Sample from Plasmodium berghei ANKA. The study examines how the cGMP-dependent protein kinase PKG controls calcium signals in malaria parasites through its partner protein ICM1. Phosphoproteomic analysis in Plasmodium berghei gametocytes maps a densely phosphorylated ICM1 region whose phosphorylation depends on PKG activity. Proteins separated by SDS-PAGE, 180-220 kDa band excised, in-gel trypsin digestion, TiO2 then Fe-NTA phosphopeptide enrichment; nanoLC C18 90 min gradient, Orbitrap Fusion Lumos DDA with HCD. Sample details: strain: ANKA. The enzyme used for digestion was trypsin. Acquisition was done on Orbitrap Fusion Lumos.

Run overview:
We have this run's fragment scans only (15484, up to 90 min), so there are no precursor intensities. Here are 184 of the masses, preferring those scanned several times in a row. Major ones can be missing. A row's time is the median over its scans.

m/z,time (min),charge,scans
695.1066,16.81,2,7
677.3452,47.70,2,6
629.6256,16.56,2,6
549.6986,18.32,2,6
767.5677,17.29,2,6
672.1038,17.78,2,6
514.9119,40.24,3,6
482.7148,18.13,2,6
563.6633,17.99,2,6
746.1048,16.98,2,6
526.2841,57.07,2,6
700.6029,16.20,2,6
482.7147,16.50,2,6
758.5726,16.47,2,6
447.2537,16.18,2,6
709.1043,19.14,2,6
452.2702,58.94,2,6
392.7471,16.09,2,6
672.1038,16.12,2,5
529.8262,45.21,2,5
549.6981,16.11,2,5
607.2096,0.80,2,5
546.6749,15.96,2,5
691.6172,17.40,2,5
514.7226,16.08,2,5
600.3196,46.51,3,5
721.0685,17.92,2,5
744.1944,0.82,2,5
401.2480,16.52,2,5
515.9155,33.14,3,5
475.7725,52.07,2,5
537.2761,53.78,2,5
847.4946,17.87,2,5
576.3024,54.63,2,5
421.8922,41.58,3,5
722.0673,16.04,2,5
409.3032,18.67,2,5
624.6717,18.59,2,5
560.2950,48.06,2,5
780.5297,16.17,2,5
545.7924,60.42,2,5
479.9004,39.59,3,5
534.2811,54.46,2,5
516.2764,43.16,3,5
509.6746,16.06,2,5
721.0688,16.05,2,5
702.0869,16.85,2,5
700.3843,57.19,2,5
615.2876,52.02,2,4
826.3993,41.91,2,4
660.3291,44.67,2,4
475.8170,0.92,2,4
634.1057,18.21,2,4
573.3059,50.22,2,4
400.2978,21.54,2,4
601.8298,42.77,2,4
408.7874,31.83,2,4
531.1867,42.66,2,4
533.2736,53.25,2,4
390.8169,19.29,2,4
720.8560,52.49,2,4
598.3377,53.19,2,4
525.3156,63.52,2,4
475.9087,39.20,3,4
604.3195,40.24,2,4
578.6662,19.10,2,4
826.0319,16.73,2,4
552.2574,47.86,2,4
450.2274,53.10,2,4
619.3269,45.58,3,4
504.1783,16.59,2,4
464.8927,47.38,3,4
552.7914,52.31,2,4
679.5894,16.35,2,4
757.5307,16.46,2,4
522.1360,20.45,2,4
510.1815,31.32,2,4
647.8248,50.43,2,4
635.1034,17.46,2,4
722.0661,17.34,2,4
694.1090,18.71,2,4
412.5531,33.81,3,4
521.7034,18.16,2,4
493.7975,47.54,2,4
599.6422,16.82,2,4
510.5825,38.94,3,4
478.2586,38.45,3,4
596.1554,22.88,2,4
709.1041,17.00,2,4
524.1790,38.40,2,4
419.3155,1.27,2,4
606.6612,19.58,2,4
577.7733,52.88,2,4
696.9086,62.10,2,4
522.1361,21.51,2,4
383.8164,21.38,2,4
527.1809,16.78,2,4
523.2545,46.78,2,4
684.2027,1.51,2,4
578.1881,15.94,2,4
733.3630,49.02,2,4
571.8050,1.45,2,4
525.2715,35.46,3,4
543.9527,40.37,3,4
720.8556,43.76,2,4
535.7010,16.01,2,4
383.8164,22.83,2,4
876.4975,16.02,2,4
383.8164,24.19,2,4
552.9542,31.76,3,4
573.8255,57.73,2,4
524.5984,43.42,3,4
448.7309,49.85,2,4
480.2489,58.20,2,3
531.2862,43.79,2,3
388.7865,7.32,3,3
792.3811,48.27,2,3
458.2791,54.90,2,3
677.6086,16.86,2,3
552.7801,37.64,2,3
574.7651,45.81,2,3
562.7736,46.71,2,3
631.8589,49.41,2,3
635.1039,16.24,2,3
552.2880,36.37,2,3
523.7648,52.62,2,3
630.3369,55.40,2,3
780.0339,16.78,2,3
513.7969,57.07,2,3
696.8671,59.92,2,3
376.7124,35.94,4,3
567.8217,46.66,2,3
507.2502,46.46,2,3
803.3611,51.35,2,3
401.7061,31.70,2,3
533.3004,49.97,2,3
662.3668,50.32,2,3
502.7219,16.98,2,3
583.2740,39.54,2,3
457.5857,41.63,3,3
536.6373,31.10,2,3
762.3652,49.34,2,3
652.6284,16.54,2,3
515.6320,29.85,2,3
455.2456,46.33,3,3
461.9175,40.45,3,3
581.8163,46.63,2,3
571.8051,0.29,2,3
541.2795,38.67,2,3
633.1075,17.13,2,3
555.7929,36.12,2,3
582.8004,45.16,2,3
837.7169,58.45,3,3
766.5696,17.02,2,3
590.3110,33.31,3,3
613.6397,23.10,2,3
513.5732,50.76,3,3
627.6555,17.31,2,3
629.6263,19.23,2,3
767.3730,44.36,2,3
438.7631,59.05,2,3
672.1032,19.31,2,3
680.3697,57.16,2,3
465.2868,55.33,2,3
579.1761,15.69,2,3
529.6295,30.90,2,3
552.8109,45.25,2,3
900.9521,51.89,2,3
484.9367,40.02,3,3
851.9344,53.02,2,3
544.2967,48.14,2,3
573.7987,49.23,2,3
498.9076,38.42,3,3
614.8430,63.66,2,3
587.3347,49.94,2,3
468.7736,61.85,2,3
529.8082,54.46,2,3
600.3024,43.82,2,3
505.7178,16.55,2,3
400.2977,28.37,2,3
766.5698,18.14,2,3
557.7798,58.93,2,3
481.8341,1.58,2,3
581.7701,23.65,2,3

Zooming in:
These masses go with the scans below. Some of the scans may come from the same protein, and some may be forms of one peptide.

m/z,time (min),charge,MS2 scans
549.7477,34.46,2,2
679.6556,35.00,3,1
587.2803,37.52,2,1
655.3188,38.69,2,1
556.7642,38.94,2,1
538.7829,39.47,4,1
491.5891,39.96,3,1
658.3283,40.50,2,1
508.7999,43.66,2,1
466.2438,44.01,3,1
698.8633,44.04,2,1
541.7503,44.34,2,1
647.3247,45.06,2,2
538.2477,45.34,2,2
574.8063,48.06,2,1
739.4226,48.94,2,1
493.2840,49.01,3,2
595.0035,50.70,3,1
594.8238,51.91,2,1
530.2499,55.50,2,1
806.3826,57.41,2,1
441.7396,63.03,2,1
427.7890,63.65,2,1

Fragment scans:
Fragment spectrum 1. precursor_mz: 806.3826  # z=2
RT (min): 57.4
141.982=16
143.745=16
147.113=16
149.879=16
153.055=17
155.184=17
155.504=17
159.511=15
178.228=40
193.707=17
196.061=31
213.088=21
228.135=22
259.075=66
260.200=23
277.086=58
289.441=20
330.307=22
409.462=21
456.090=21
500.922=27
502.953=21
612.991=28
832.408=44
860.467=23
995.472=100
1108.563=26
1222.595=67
Match: EM(ox)INIYNDDDIIK, 99%
Fragment matches:
| m/z | ion |
|---|---|
| 995.472 | y8 |
| 1222.595 | y10 |
| 259.075 | b2-18 |
| 277.086 | b2 |
| 832.408 | y7 |
| 1108.563 | y9 |
| 260.200 | y2 |
| 228.135 | IN internal |
| 213.088 | b2-64 |
| 147.113 | y1 |

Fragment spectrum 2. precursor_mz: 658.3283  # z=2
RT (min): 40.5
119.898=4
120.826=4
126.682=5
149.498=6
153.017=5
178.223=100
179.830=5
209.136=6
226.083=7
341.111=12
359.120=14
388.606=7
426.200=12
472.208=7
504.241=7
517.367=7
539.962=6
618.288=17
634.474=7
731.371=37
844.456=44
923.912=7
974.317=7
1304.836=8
Match: ENDIILNNNEK, 99%
Fragment matches:
| m/z | ion |
|---|---|
| 844.456 | y7 |
| 731.371 | y6 |
| 618.288 | y5 |
| 359.120 | b3 |
| 341.111 | b3-18 |
| 504.241 | y4 |
| 226.083 | b2-18 |
| 472.208 | b4 |

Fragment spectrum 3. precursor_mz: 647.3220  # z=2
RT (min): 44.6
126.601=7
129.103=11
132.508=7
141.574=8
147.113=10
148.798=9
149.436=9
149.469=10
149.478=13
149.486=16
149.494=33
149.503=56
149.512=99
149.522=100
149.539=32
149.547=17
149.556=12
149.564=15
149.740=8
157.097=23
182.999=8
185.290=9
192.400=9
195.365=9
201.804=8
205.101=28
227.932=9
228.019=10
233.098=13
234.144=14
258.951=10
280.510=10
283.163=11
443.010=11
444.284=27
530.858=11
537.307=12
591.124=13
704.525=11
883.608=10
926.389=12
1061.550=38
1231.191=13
Match: TMSTNISDPISK, 90%
Fragment matches:
| m/z | ion |
|---|---|
| 1061.550 | y10 |
| 205.101 | a2 |
| 444.284 | y4 |
| 234.144 | y2 |
| 233.098 | b2 |
| 129.103 | y1-18 |
| 147.113 | y1 |

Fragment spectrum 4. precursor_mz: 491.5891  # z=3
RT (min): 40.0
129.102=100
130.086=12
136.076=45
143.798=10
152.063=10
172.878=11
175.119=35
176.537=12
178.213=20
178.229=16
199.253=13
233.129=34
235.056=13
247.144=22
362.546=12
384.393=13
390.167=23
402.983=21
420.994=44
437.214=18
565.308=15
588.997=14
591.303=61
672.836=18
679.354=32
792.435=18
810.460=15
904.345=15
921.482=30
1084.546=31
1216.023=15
Match: KYPYEINKFDR, 99%
Fragment matches:
| m/z | ion |
|---|---|
| 591.303 | y9^2 |
| 136.076 | imm. Y |
| 175.119 | y1 |
| 679.354 | y5 |
| 1084.546 | y8 |
| 921.482 | y7 |
| 390.167 | PYE internal |
| 792.435 | y6 |
| 437.214 | y3 |
| 672.836 | y10^2 |
| 565.308 | y4 |

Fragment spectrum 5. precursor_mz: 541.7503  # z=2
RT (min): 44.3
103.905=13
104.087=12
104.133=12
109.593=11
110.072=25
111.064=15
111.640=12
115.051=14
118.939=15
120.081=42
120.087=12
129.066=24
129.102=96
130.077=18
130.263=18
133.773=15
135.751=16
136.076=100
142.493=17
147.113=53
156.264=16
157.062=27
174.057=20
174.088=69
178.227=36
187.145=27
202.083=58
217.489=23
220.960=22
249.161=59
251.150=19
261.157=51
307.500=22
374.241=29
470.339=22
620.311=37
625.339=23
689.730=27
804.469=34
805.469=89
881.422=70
Match: NSGGFDMINK, 99%
Fragment matches:
| m/z | ion |
|---|---|
| 129.102 | y1-18 |
| 881.422 | y8 |
| 174.088 | a2 |
| 202.083 | b2 |
| 147.113 | y1 |
| 261.157 | y2 |
| 120.081 | imm. F |
| 620.311 | y5 |
| 374.241 | y3 |

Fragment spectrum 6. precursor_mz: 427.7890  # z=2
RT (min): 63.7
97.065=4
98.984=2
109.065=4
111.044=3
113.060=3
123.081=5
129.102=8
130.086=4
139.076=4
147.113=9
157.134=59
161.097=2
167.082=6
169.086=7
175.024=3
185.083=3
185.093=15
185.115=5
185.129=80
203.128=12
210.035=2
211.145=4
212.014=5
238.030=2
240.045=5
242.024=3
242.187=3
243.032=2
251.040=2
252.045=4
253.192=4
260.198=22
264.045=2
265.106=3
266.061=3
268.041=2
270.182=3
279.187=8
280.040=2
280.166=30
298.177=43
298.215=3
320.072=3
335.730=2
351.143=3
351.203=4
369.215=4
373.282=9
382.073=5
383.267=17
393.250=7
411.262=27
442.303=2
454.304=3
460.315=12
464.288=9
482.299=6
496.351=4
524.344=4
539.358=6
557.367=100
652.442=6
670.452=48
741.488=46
Match: IALPSILK, 99%
Fragment matches:
| m/z | ion |
|---|---|
| 557.367 | y5 |
| 185.129 | b2 |
| 157.134 | a2 |
| 670.452 | y6 |
| 741.488 | y7 |
| 298.177 | LPS internal |
| 280.166 | LPS-18 internal |
| 411.262 | LPSI internal |
| 260.198 | y2 |
| 185.093 | PS internal |
| 460.315 | y4 |
| 464.288 | b5-18 |
| 147.113 | y1 |
| 373.282 | y3 |
| 279.187 | y5^2 |
| 129.102 | y1-18 |
| 167.082 | PS-18 internal |
| 482.299 | b5 |
| 539.358 | y5-18 |
| 652.442 | y6-18 |
| 369.215 | ALPS internal |
| 130.086 | y1-17 |
| 211.145 | LP internal |
| 454.304 | a5 |
| 242.187 | y2-18 |
| 298.215 | b3 |
| 270.182 | y5-18^2 |
| 442.303 | y4-18 |
| 335.730 | y6^2 |

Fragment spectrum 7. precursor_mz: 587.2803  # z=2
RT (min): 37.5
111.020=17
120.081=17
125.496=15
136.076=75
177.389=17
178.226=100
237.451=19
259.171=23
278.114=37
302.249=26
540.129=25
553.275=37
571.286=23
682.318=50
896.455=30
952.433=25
Match: YNTLETNYR, 80%
Fragment matches:
| m/z | ion |
|---|---|
| 136.076 | imm. Y |
| 682.318 | y5 |
| 278.114 | b2 |
| 553.275 | y4 |
| 896.455 | y7 |

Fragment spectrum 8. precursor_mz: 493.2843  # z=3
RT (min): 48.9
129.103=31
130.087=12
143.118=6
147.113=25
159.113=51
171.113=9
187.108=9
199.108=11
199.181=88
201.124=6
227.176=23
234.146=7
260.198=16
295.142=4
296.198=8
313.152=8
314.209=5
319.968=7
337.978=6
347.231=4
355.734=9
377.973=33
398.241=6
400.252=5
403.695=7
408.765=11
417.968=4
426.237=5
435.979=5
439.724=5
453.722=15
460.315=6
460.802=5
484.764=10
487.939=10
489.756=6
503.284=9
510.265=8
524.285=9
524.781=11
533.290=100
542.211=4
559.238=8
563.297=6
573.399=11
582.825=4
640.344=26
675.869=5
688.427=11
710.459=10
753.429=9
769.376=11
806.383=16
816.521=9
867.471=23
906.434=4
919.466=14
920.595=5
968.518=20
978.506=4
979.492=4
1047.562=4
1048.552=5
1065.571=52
Match: IISVPTNIHNEIK, 99%
Fragment matches:
| m/z | ion |
|---|---|
| 533.290 | y9^2 |
| 199.181 | a2 |
| 1065.571 | y9 |
| 159.113 | SV-28 internal |
| 129.103 | y1-18 |
| 640.344 | y5 |
| 147.113 | y1 |
| 867.471 | y7 |
| 227.176 | b2 |
| 968.518 | y8 |
| 260.198 | y2 |
| 130.087 | y1-17 |
| 199.108 | PT internal |
| 524.781 | y9-17^2 |
| 484.764 | y8^2 |
| 187.108 | SV internal |
| 503.284 | y4 |
| 171.113 | PT-28 internal |
| 753.429 | y6 |
| 524.285 | y9-18^2 |
| 313.152 | PTN internal |
| 296.198 | b3-18 |
| 563.297 | PTNIH internal |
| 201.124 | IS internal |
| 314.209 | b3 |
| 426.237 | PTNI internal |
| 1048.552 | y9-17 |
| 1047.562 | y9-18 |
| 295.142 | PTN-18 internal |
| 582.825 | y10^2 |
Apparently also in the isolation window: KGDEEPIHIILSK [z=3] - y2 234.146, y3 347.231, y4 460.315, b5 559.238, y5 573.399, y6 710.459, b7 769.376, b8 906.434, y8 920.595

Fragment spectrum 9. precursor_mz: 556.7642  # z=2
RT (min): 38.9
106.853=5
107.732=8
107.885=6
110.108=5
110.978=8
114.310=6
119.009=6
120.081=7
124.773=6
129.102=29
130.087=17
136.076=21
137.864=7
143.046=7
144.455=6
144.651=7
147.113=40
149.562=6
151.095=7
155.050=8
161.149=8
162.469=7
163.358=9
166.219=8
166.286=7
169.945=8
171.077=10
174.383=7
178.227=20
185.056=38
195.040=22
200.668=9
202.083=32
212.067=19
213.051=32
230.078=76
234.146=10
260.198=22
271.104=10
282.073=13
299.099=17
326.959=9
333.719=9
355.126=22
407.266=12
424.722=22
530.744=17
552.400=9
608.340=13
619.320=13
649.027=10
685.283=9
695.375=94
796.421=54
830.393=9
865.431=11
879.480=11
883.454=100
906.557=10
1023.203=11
Match: DNSTSNSFIK, 99%
Fragment matches:
| m/z | ion |
|---|---|
| 883.454 | y8 |
| 695.375 | y6 |
| 230.078 | b2 |
| 796.421 | y7 |
| 147.113 | y1 |
| 213.051 | b2-17 |
| 202.083 | a2 |
| 129.102 | y1-18 |
| 260.198 | y2 |
| 212.067 | b2-18 |
| 130.087 | y1-17 |
| 299.099 | b3-18 |
| 608.340 | y5 |
| 407.266 | y3 |
| 120.081 | imm. F |

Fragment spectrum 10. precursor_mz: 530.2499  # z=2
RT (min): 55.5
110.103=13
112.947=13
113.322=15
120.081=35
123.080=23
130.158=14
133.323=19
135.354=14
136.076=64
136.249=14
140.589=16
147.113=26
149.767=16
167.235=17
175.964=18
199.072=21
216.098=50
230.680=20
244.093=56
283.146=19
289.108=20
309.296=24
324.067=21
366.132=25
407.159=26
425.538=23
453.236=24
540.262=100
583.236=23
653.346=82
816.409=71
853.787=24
Match: NEYISMFR, 99%
Fragment matches:
| m/z | ion |
|---|---|
| 540.262 | y4 |
| 653.346 | y5 |
| 816.409 | y6 |
| 136.076 | imm. Y |
| 244.093 | b2 |
| 216.098 | a2 |
| 120.081 | imm. F |
| 407.159 | b3 |

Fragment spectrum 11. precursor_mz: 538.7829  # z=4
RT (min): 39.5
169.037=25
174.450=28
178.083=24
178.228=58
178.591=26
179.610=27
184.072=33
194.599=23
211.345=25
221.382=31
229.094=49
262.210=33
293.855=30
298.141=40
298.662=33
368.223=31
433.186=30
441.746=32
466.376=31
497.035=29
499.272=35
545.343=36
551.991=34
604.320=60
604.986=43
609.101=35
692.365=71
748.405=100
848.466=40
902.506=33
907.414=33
Match: NNIDSILTQHNKNDKEIR, 90%
Fragment matches:
| m/z | ion |
|---|---|
| 748.405 | y12^2 |
| 604.320 | y15^3 |
| 229.094 | b2 |
| 848.466 | y14^2 |
| 545.343 | y4 |
| 499.272 | y12^3 |
| 902.506 | y7 |

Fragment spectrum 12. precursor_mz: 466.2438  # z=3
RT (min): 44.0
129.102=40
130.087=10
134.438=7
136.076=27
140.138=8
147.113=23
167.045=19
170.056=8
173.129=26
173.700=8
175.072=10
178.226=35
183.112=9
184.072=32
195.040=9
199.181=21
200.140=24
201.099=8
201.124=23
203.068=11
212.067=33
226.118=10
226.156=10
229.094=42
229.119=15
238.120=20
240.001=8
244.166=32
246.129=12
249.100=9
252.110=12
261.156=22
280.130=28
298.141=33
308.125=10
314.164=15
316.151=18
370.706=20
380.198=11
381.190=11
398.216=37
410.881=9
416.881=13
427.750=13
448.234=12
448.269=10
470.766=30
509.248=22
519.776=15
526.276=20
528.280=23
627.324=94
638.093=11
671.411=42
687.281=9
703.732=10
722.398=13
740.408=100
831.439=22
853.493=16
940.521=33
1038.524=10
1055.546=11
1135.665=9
Compared with scan 11, this peptide measures about 755.39 Da lighter. Recurring here: that scan's b2. Moved by the same mass, divided by the ion's charge: scan 11's y7 to 147.113 (y1 here), y12^2 to 370.706 (y6^2 here), y14^2 to 470.766 (y8^2 here).
Match: NNIDSILTQHNK, 99%
Fragment matches:
| m/z | ion |
|---|---|
| 740.408 | y6 |
| 627.324 | y5 |
| 229.094 | b2 |
| 129.102 | y1-18 |
| 398.216 | y3 |
| 298.141 | IDS-18 internal |
| 940.521 | y8 |
| 212.067 | b2-17 |
| 470.766 | y8^2 |
| 173.129 | SI-28 internal |
| 201.124 | SI internal |
| 528.280 | y9^2 |
| 147.113 | y1 |
| 509.248 | y4-17 |
| 261.156 | y2 |
| 370.706 | y6^2 |
| 526.276 | y4 |
| 316.151 | IDS internal |
| 853.493 | y7 |
| 314.164 | y5^2 |
| 229.119 | ID internal |
| 722.398 | y6-18 |
| 252.110 | HN internal |
| 203.068 | DS internal |
| 1055.546 | y9 |
| 381.190 | y3-17 |
| 130.087 | y1-17 |
| 1038.524 | y9-17 |
| 175.072 | DS-28 internal |
| 183.112 | SI-18 internal |
| 201.099 | a2 |

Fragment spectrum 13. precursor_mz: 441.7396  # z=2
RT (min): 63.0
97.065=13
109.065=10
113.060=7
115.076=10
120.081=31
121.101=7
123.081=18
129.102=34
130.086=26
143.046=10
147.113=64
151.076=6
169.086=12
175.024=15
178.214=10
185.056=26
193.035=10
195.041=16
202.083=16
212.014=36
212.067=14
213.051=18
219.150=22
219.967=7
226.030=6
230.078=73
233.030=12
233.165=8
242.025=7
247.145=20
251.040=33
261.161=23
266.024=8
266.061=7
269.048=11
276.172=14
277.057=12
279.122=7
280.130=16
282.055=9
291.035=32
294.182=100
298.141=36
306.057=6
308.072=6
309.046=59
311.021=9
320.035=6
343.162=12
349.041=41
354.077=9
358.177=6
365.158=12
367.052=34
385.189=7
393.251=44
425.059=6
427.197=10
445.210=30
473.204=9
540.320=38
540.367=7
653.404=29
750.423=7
Match: DNLFVFK, 99%
Fragment matches:
| m/z | ion |
|---|---|
| 294.182 | y2 |
| 230.078 | b2 |
| 147.113 | y1 |
| 393.251 | y3 |
| 540.320 | y4 |
| 129.102 | y1-18 |
| 120.081 | imm. F |
| 653.404 | y5 |
| 130.086 | y1-17 |
| 213.051 | b2-17 |
| 202.083 | a2 |
| 212.067 | b2-18 |
| 276.172 | y2-18 |
| 343.162 | b3 |
| 473.204 | b4-17 |
| 750.423 | y6-17 |

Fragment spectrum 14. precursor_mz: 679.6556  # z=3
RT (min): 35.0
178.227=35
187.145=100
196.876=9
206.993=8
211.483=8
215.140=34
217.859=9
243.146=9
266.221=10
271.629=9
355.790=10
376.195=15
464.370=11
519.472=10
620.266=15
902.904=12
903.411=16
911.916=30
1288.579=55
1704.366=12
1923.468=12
Match: TIEYNKPNNETIEDSNR, 90%
Fragment matches:
| m/z | ion |
|---|---|
| 187.145 | a2 |
| 1288.579 | y11 |
| 215.140 | b2 |
| 911.916 | y15^2 |
| 903.411 | y15-17^2 |
| 376.195 | y3 |
| 620.266 | y5 |
| 902.904 | y15-18^2 |
| 243.146 | NK internal |

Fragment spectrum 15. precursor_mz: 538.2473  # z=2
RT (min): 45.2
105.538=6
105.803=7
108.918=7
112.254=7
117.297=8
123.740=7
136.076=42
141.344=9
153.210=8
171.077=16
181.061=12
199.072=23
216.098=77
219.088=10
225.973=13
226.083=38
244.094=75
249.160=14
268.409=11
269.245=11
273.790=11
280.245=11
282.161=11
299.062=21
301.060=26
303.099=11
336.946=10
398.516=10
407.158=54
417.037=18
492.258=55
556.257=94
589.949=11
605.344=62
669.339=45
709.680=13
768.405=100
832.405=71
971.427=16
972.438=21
Against scan 10, this peptide measures about 15.99 Da heavier. The peaks in common include that scan's b2 and b3. Shifted by that mass: that scan's y4 to 556.257, y5 to 669.339, y6 to 832.405.
Match: NEYISM(ox)FR, 90%
Fragment matches:
| m/z | ion |
|---|---|
| 768.405 | y6-64 |
| 556.257 | y4 |
| 216.098 | a2 |
| 244.094 | b2 |
| 832.405 | y6 |
| 605.344 | y5-64 |
| 492.258 | y4-64 |
| 407.158 | b3 |
| 669.339 | y5 |
| 136.076 | imm. Y |
| 226.083 | b2-18 |

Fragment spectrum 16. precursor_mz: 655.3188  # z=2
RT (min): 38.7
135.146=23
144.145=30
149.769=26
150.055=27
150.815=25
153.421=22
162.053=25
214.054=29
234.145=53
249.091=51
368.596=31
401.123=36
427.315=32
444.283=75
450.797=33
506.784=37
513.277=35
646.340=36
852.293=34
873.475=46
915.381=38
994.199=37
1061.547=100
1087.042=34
Relative to scan 3, the neutral mass is about 15.99 Da heavier. Shared peaks include scan 3's y2, y4 and y10. Moved by the same mass: that scan's b2 to 249.091.
Match: TM(ox)STNISDPISK, 90%
Fragment matches:
| m/z | ion |
|---|---|
| 1061.547 | y10 |
| 444.283 | y4 |
| 234.145 | y2 |
| 249.091 | b2 |
| 873.475 | y8 |
| 646.340 | y6 |

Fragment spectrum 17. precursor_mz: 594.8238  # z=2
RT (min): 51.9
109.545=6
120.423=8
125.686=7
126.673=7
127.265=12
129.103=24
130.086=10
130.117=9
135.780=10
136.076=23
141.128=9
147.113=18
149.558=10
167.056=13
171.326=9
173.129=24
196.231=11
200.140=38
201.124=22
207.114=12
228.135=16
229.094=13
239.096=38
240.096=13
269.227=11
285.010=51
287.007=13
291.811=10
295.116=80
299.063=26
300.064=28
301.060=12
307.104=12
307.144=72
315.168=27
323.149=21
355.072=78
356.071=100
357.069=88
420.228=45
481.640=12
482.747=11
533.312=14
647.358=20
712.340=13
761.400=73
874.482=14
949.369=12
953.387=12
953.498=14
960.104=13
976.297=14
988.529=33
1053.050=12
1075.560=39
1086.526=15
Match: LSNINNILC(cam)K, 99%
Fragment matches:
| m/z | ion |
|---|---|
| 761.400 | y6 |
| 307.144 | y2 |
| 420.228 | y3 |
| 1075.560 | y9 |
| 988.529 | y8 |
| 315.168 | b3 |
| 173.129 | a2 |
| 129.103 | y1-18 |
| 201.124 | b2 |
| 647.358 | y5 |
| 147.113 | y1 |
| 533.312 | y4 |
| 874.482 | y7 |
| 130.086 | y1-17 |

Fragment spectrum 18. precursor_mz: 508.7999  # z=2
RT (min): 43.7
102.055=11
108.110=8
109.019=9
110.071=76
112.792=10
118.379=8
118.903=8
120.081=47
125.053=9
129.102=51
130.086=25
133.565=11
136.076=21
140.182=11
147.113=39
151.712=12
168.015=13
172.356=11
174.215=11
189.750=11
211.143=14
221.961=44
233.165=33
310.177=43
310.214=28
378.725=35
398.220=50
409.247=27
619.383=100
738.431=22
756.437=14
Match: IFHPIVYK, 99%
Fragment matches:
| m/z | ion |
|---|---|
| 619.383 | y5 |
| 110.071 | imm. H |
| 129.102 | y1-18 |
| 398.220 | b3 |
| 120.081 | imm. F |
| 310.177 | y2 |
| 147.113 | y1 |
| 378.725 | y6^2 |
| 233.165 | a2 |
| 310.214 | PIV internal |
| 409.247 | y3 |
| 130.086 | y1-17 |
| 136.076 | imm. Y |
| 756.437 | y6 |
| 211.143 | PI internal |

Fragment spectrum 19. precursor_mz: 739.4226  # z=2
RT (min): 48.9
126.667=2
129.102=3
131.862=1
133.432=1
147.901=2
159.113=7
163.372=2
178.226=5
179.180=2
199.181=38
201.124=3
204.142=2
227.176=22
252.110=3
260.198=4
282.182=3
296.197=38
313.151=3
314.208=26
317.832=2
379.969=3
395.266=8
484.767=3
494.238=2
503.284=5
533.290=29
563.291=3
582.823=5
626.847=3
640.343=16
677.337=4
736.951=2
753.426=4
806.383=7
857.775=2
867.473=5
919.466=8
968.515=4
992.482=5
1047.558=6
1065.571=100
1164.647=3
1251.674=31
The same neutral mass as scan 8, in a different charge state and at about the same time. Shared peaks include scan 8's y5, y6, y7, y8, y8^2, y9, y9^2 and y10^2.
Match: IISVPTNIHNEIK, 99%
Fragment matches:
| m/z | ion |
|---|---|
| 1065.571 | y9 |
| 199.181 | a2 |
| 296.197 | b3-18 |
| 1251.674 | y11 |
| 533.290 | y9^2 |
| 314.208 | b3 |
| 227.176 | b2 |
| 640.343 | y5 |
| 395.266 | b4-18 |
| 1047.558 | y9-18 |
| 867.473 | y7 |
| 503.284 | y4 |
| 582.823 | y10^2 |
| 968.515 | y8 |
| 260.198 | y2 |
| 753.426 | y6 |
| 677.337 | PTNIHN internal |
| 1164.647 | y10 |
| 313.151 | PTN internal |
| 484.767 | y8^2 |
| 201.124 | IS internal |
| 252.110 | HN internal |
| 563.291 | PTNIH internal |
| 129.102 | y1-18 |
| 494.238 | IHNE internal |

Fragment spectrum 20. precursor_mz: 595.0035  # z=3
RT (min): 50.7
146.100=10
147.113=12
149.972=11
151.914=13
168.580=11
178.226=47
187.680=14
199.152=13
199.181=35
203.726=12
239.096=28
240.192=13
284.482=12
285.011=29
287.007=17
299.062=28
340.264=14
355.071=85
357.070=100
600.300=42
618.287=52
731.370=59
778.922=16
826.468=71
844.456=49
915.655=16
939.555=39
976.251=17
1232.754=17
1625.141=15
Against scan 2, this peptide measures about 467.35 Da heavier. The peaks in common include that scan's y5, y6 and y7. Shifted by that mass: scan 2's b3 to 826.468 (b7 here), b4 to 939.555 (b8 here).
Match: IIIKENDIILNNNEK, 99%
Fragment matches:
| m/z | ion |
|---|---|
| 826.468 | b7 |
| 731.370 | y6 |
| 618.287 | y5 |
| 844.456 | y7 |
| 939.555 | b8 |
| 199.181 | a2 |
| 778.922 | y13^2 |
| 340.264 | b3 |
| 147.113 | y1 |

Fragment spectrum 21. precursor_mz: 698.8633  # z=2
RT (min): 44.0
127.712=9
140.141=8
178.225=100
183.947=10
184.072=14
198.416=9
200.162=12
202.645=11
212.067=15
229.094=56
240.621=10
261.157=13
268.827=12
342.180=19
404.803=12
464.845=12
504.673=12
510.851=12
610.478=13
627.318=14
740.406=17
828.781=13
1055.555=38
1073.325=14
The same neutral mass as scan 12, at another charge and at about the same time. The peaks in common include scan 12's b2, y2, y5, y6 and y9.
Match: NNIDSILTQHNK, 90%
Fragment matches:
| m/z | ion |
|---|---|
| 229.094 | b2 |
| 1055.555 | y9 |
| 342.180 | b3 |
| 740.406 | y6 |
| 212.067 | b2-17 |
| 627.318 | y5 |
| 261.157 | y2 |

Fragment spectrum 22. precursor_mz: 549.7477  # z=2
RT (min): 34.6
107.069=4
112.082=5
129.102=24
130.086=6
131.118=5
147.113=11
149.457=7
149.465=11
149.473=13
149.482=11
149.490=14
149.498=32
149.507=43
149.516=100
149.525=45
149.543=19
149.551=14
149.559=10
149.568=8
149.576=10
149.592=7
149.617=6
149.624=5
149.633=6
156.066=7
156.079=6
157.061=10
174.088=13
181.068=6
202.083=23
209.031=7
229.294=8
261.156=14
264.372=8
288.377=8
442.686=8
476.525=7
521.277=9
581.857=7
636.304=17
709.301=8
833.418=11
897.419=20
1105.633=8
Against scan 5, this peptide measures about 15.99 Da heavier. Shared peaks include that scan's b2, y1 and y2. Shifted by that mass: that scan's y5 to 636.304, y8 to 897.419.
Match: NSGGFDM(ox)INK, 99%
Fragment matches:
| m/z | ion |
|---|---|
| 129.102 | y1-18 |
| 202.083 | b2 |
| 897.419 | y8 |
| 636.304 | y5 |
| 261.156 | y2 |
| 174.088 | a2 |
| 833.418 | y8-64 |
| 147.113 | y1 |
| 521.277 | y4 |
| 130.086 | y1-17 |

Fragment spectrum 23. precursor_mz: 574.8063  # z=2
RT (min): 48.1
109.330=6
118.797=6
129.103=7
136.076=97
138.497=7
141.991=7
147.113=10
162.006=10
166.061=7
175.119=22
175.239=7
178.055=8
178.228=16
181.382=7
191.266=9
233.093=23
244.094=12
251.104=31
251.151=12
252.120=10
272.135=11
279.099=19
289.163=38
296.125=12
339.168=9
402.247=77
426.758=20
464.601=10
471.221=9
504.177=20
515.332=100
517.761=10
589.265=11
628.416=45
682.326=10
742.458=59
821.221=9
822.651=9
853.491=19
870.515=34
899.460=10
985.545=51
Match: YDQNLLINR, 99%
Fragment matches:
| m/z | ion |
|---|---|
| 515.332 | y4 |
| 136.076 | imm. Y |
| 402.247 | y3 |
| 742.458 | y6 |
| 985.545 | y8 |
| 628.416 | y5 |
| 289.163 | y2 |
| 870.515 | y7 |
| 251.104 | a2 |
| 175.119 | y1 |
| 504.177 | b4-17 |
| 853.491 | y7-17 |
| 279.099 | b2 |
| 244.094 | DQ internal |
| 272.135 | y2-17 |
| 471.221 | DQNL internal |

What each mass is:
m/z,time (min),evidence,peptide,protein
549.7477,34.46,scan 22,NSGGFDM(ox)INK,"ATP-dependent 6-phosphofructokinase, putative (A0A509AK36)"
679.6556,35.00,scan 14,TIEYNKPNNETIEDSNR,"Zinc finger protein, putative (A0A509ABF0)"
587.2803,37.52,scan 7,YNTLETNYR (uncertain),"Zinc finger protein, putative (A0A509ABF0), if the peptide is right"
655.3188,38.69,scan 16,TM(ox)STNISDPISK,"ATP-dependent 6-phosphofructokinase, putative (A0A509AK36)"
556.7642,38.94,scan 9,DNSTSNSFIK,"ATP-dependent 6-phosphofructokinase, putative (A0A509AK36)"
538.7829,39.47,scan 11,NNIDSILTQHNKNDKEIR,"Zinc finger protein, putative (A0A509ABF0)"
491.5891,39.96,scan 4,KYPYEINKFDR,"Zinc finger protein, putative (A0A509ABF0)"
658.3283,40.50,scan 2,ENDIILNNNEK,"ATP-dependent 6-phosphofructokinase, putative (A0A509AK36)"
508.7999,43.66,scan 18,IFHPIVYK,"Zinc finger protein, putative (A0A509ABF0)"
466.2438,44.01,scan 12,NNIDSILTQHNK,"Zinc finger protein, putative (A0A509ABF0)"
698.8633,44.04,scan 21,NNIDSILTQHNK,"Zinc finger protein, putative (A0A509ABF0)"
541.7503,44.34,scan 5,NSGGFDMINK,"ATP-dependent 6-phosphofructokinase, putative (A0A509AK36)"
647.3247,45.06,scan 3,TMSTNISDPISK,"ATP-dependent 6-phosphofructokinase, putative (A0A509AK36)"
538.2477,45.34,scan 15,NEYISM(ox)FR,"ATP-dependent 6-phosphofructokinase, putative (A0A509AK36)"
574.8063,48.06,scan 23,YDQNLLINR,"Zinc finger protein, putative (A0A509ABF0)"
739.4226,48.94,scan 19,IISVPTNIHNEIK,"ATP-dependent 6-phosphofructokinase, putative (A0A509AK36)"
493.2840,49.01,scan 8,IISVPTNIHNEIK,"ATP-dependent 6-phosphofructokinase, putative (A0A509AK36)"
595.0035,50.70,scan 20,IIIKENDIILNNNEK,"ATP-dependent 6-phosphofructokinase, putative (A0A509AK36)"
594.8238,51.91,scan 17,LSNINNILC(cam)K,"Zinc finger protein, putative (A0A509ABF0)"
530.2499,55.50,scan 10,NEYISMFR,"ATP-dependent 6-phosphofructokinase, putative (A0A509AK36)"
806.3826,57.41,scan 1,EM(ox)INIYNDDDIIK,"ATP-dependent 6-phosphofructokinase, putative (A0A509AK36)"
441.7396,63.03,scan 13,DNLFVFK,"Zinc finger protein, putative (A0A509ABF0)"
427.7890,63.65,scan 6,IALPSILK,"ATP-dependent 6-phosphofructokinase, putative (A0A509AK36)"

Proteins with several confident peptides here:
- Scans 1, 2, 3, 5, 6, 8, 9, 10, 15, 16, 19, 20 and 22: 9 peptides of ATP-dependent 6-phosphofructokinase, putative (PBANKA_0919900, A0A509AK36). These scans cover residues 22-29, 32-46, 81-115, 168-185 and 317-329 of its 1377 residues.
- Scans 4, 11, 12, 13, 14, 17, 18, 21 and 23: 8 peptides of Zinc finger protein, putative (PBANKA_0100800, A0A509ABF0). These scans cover residues 16-26, 60-67, 113-130, 219-228, 995-1003 and 1069-1092 of its 1382 residues. Scan 7 may belong here too.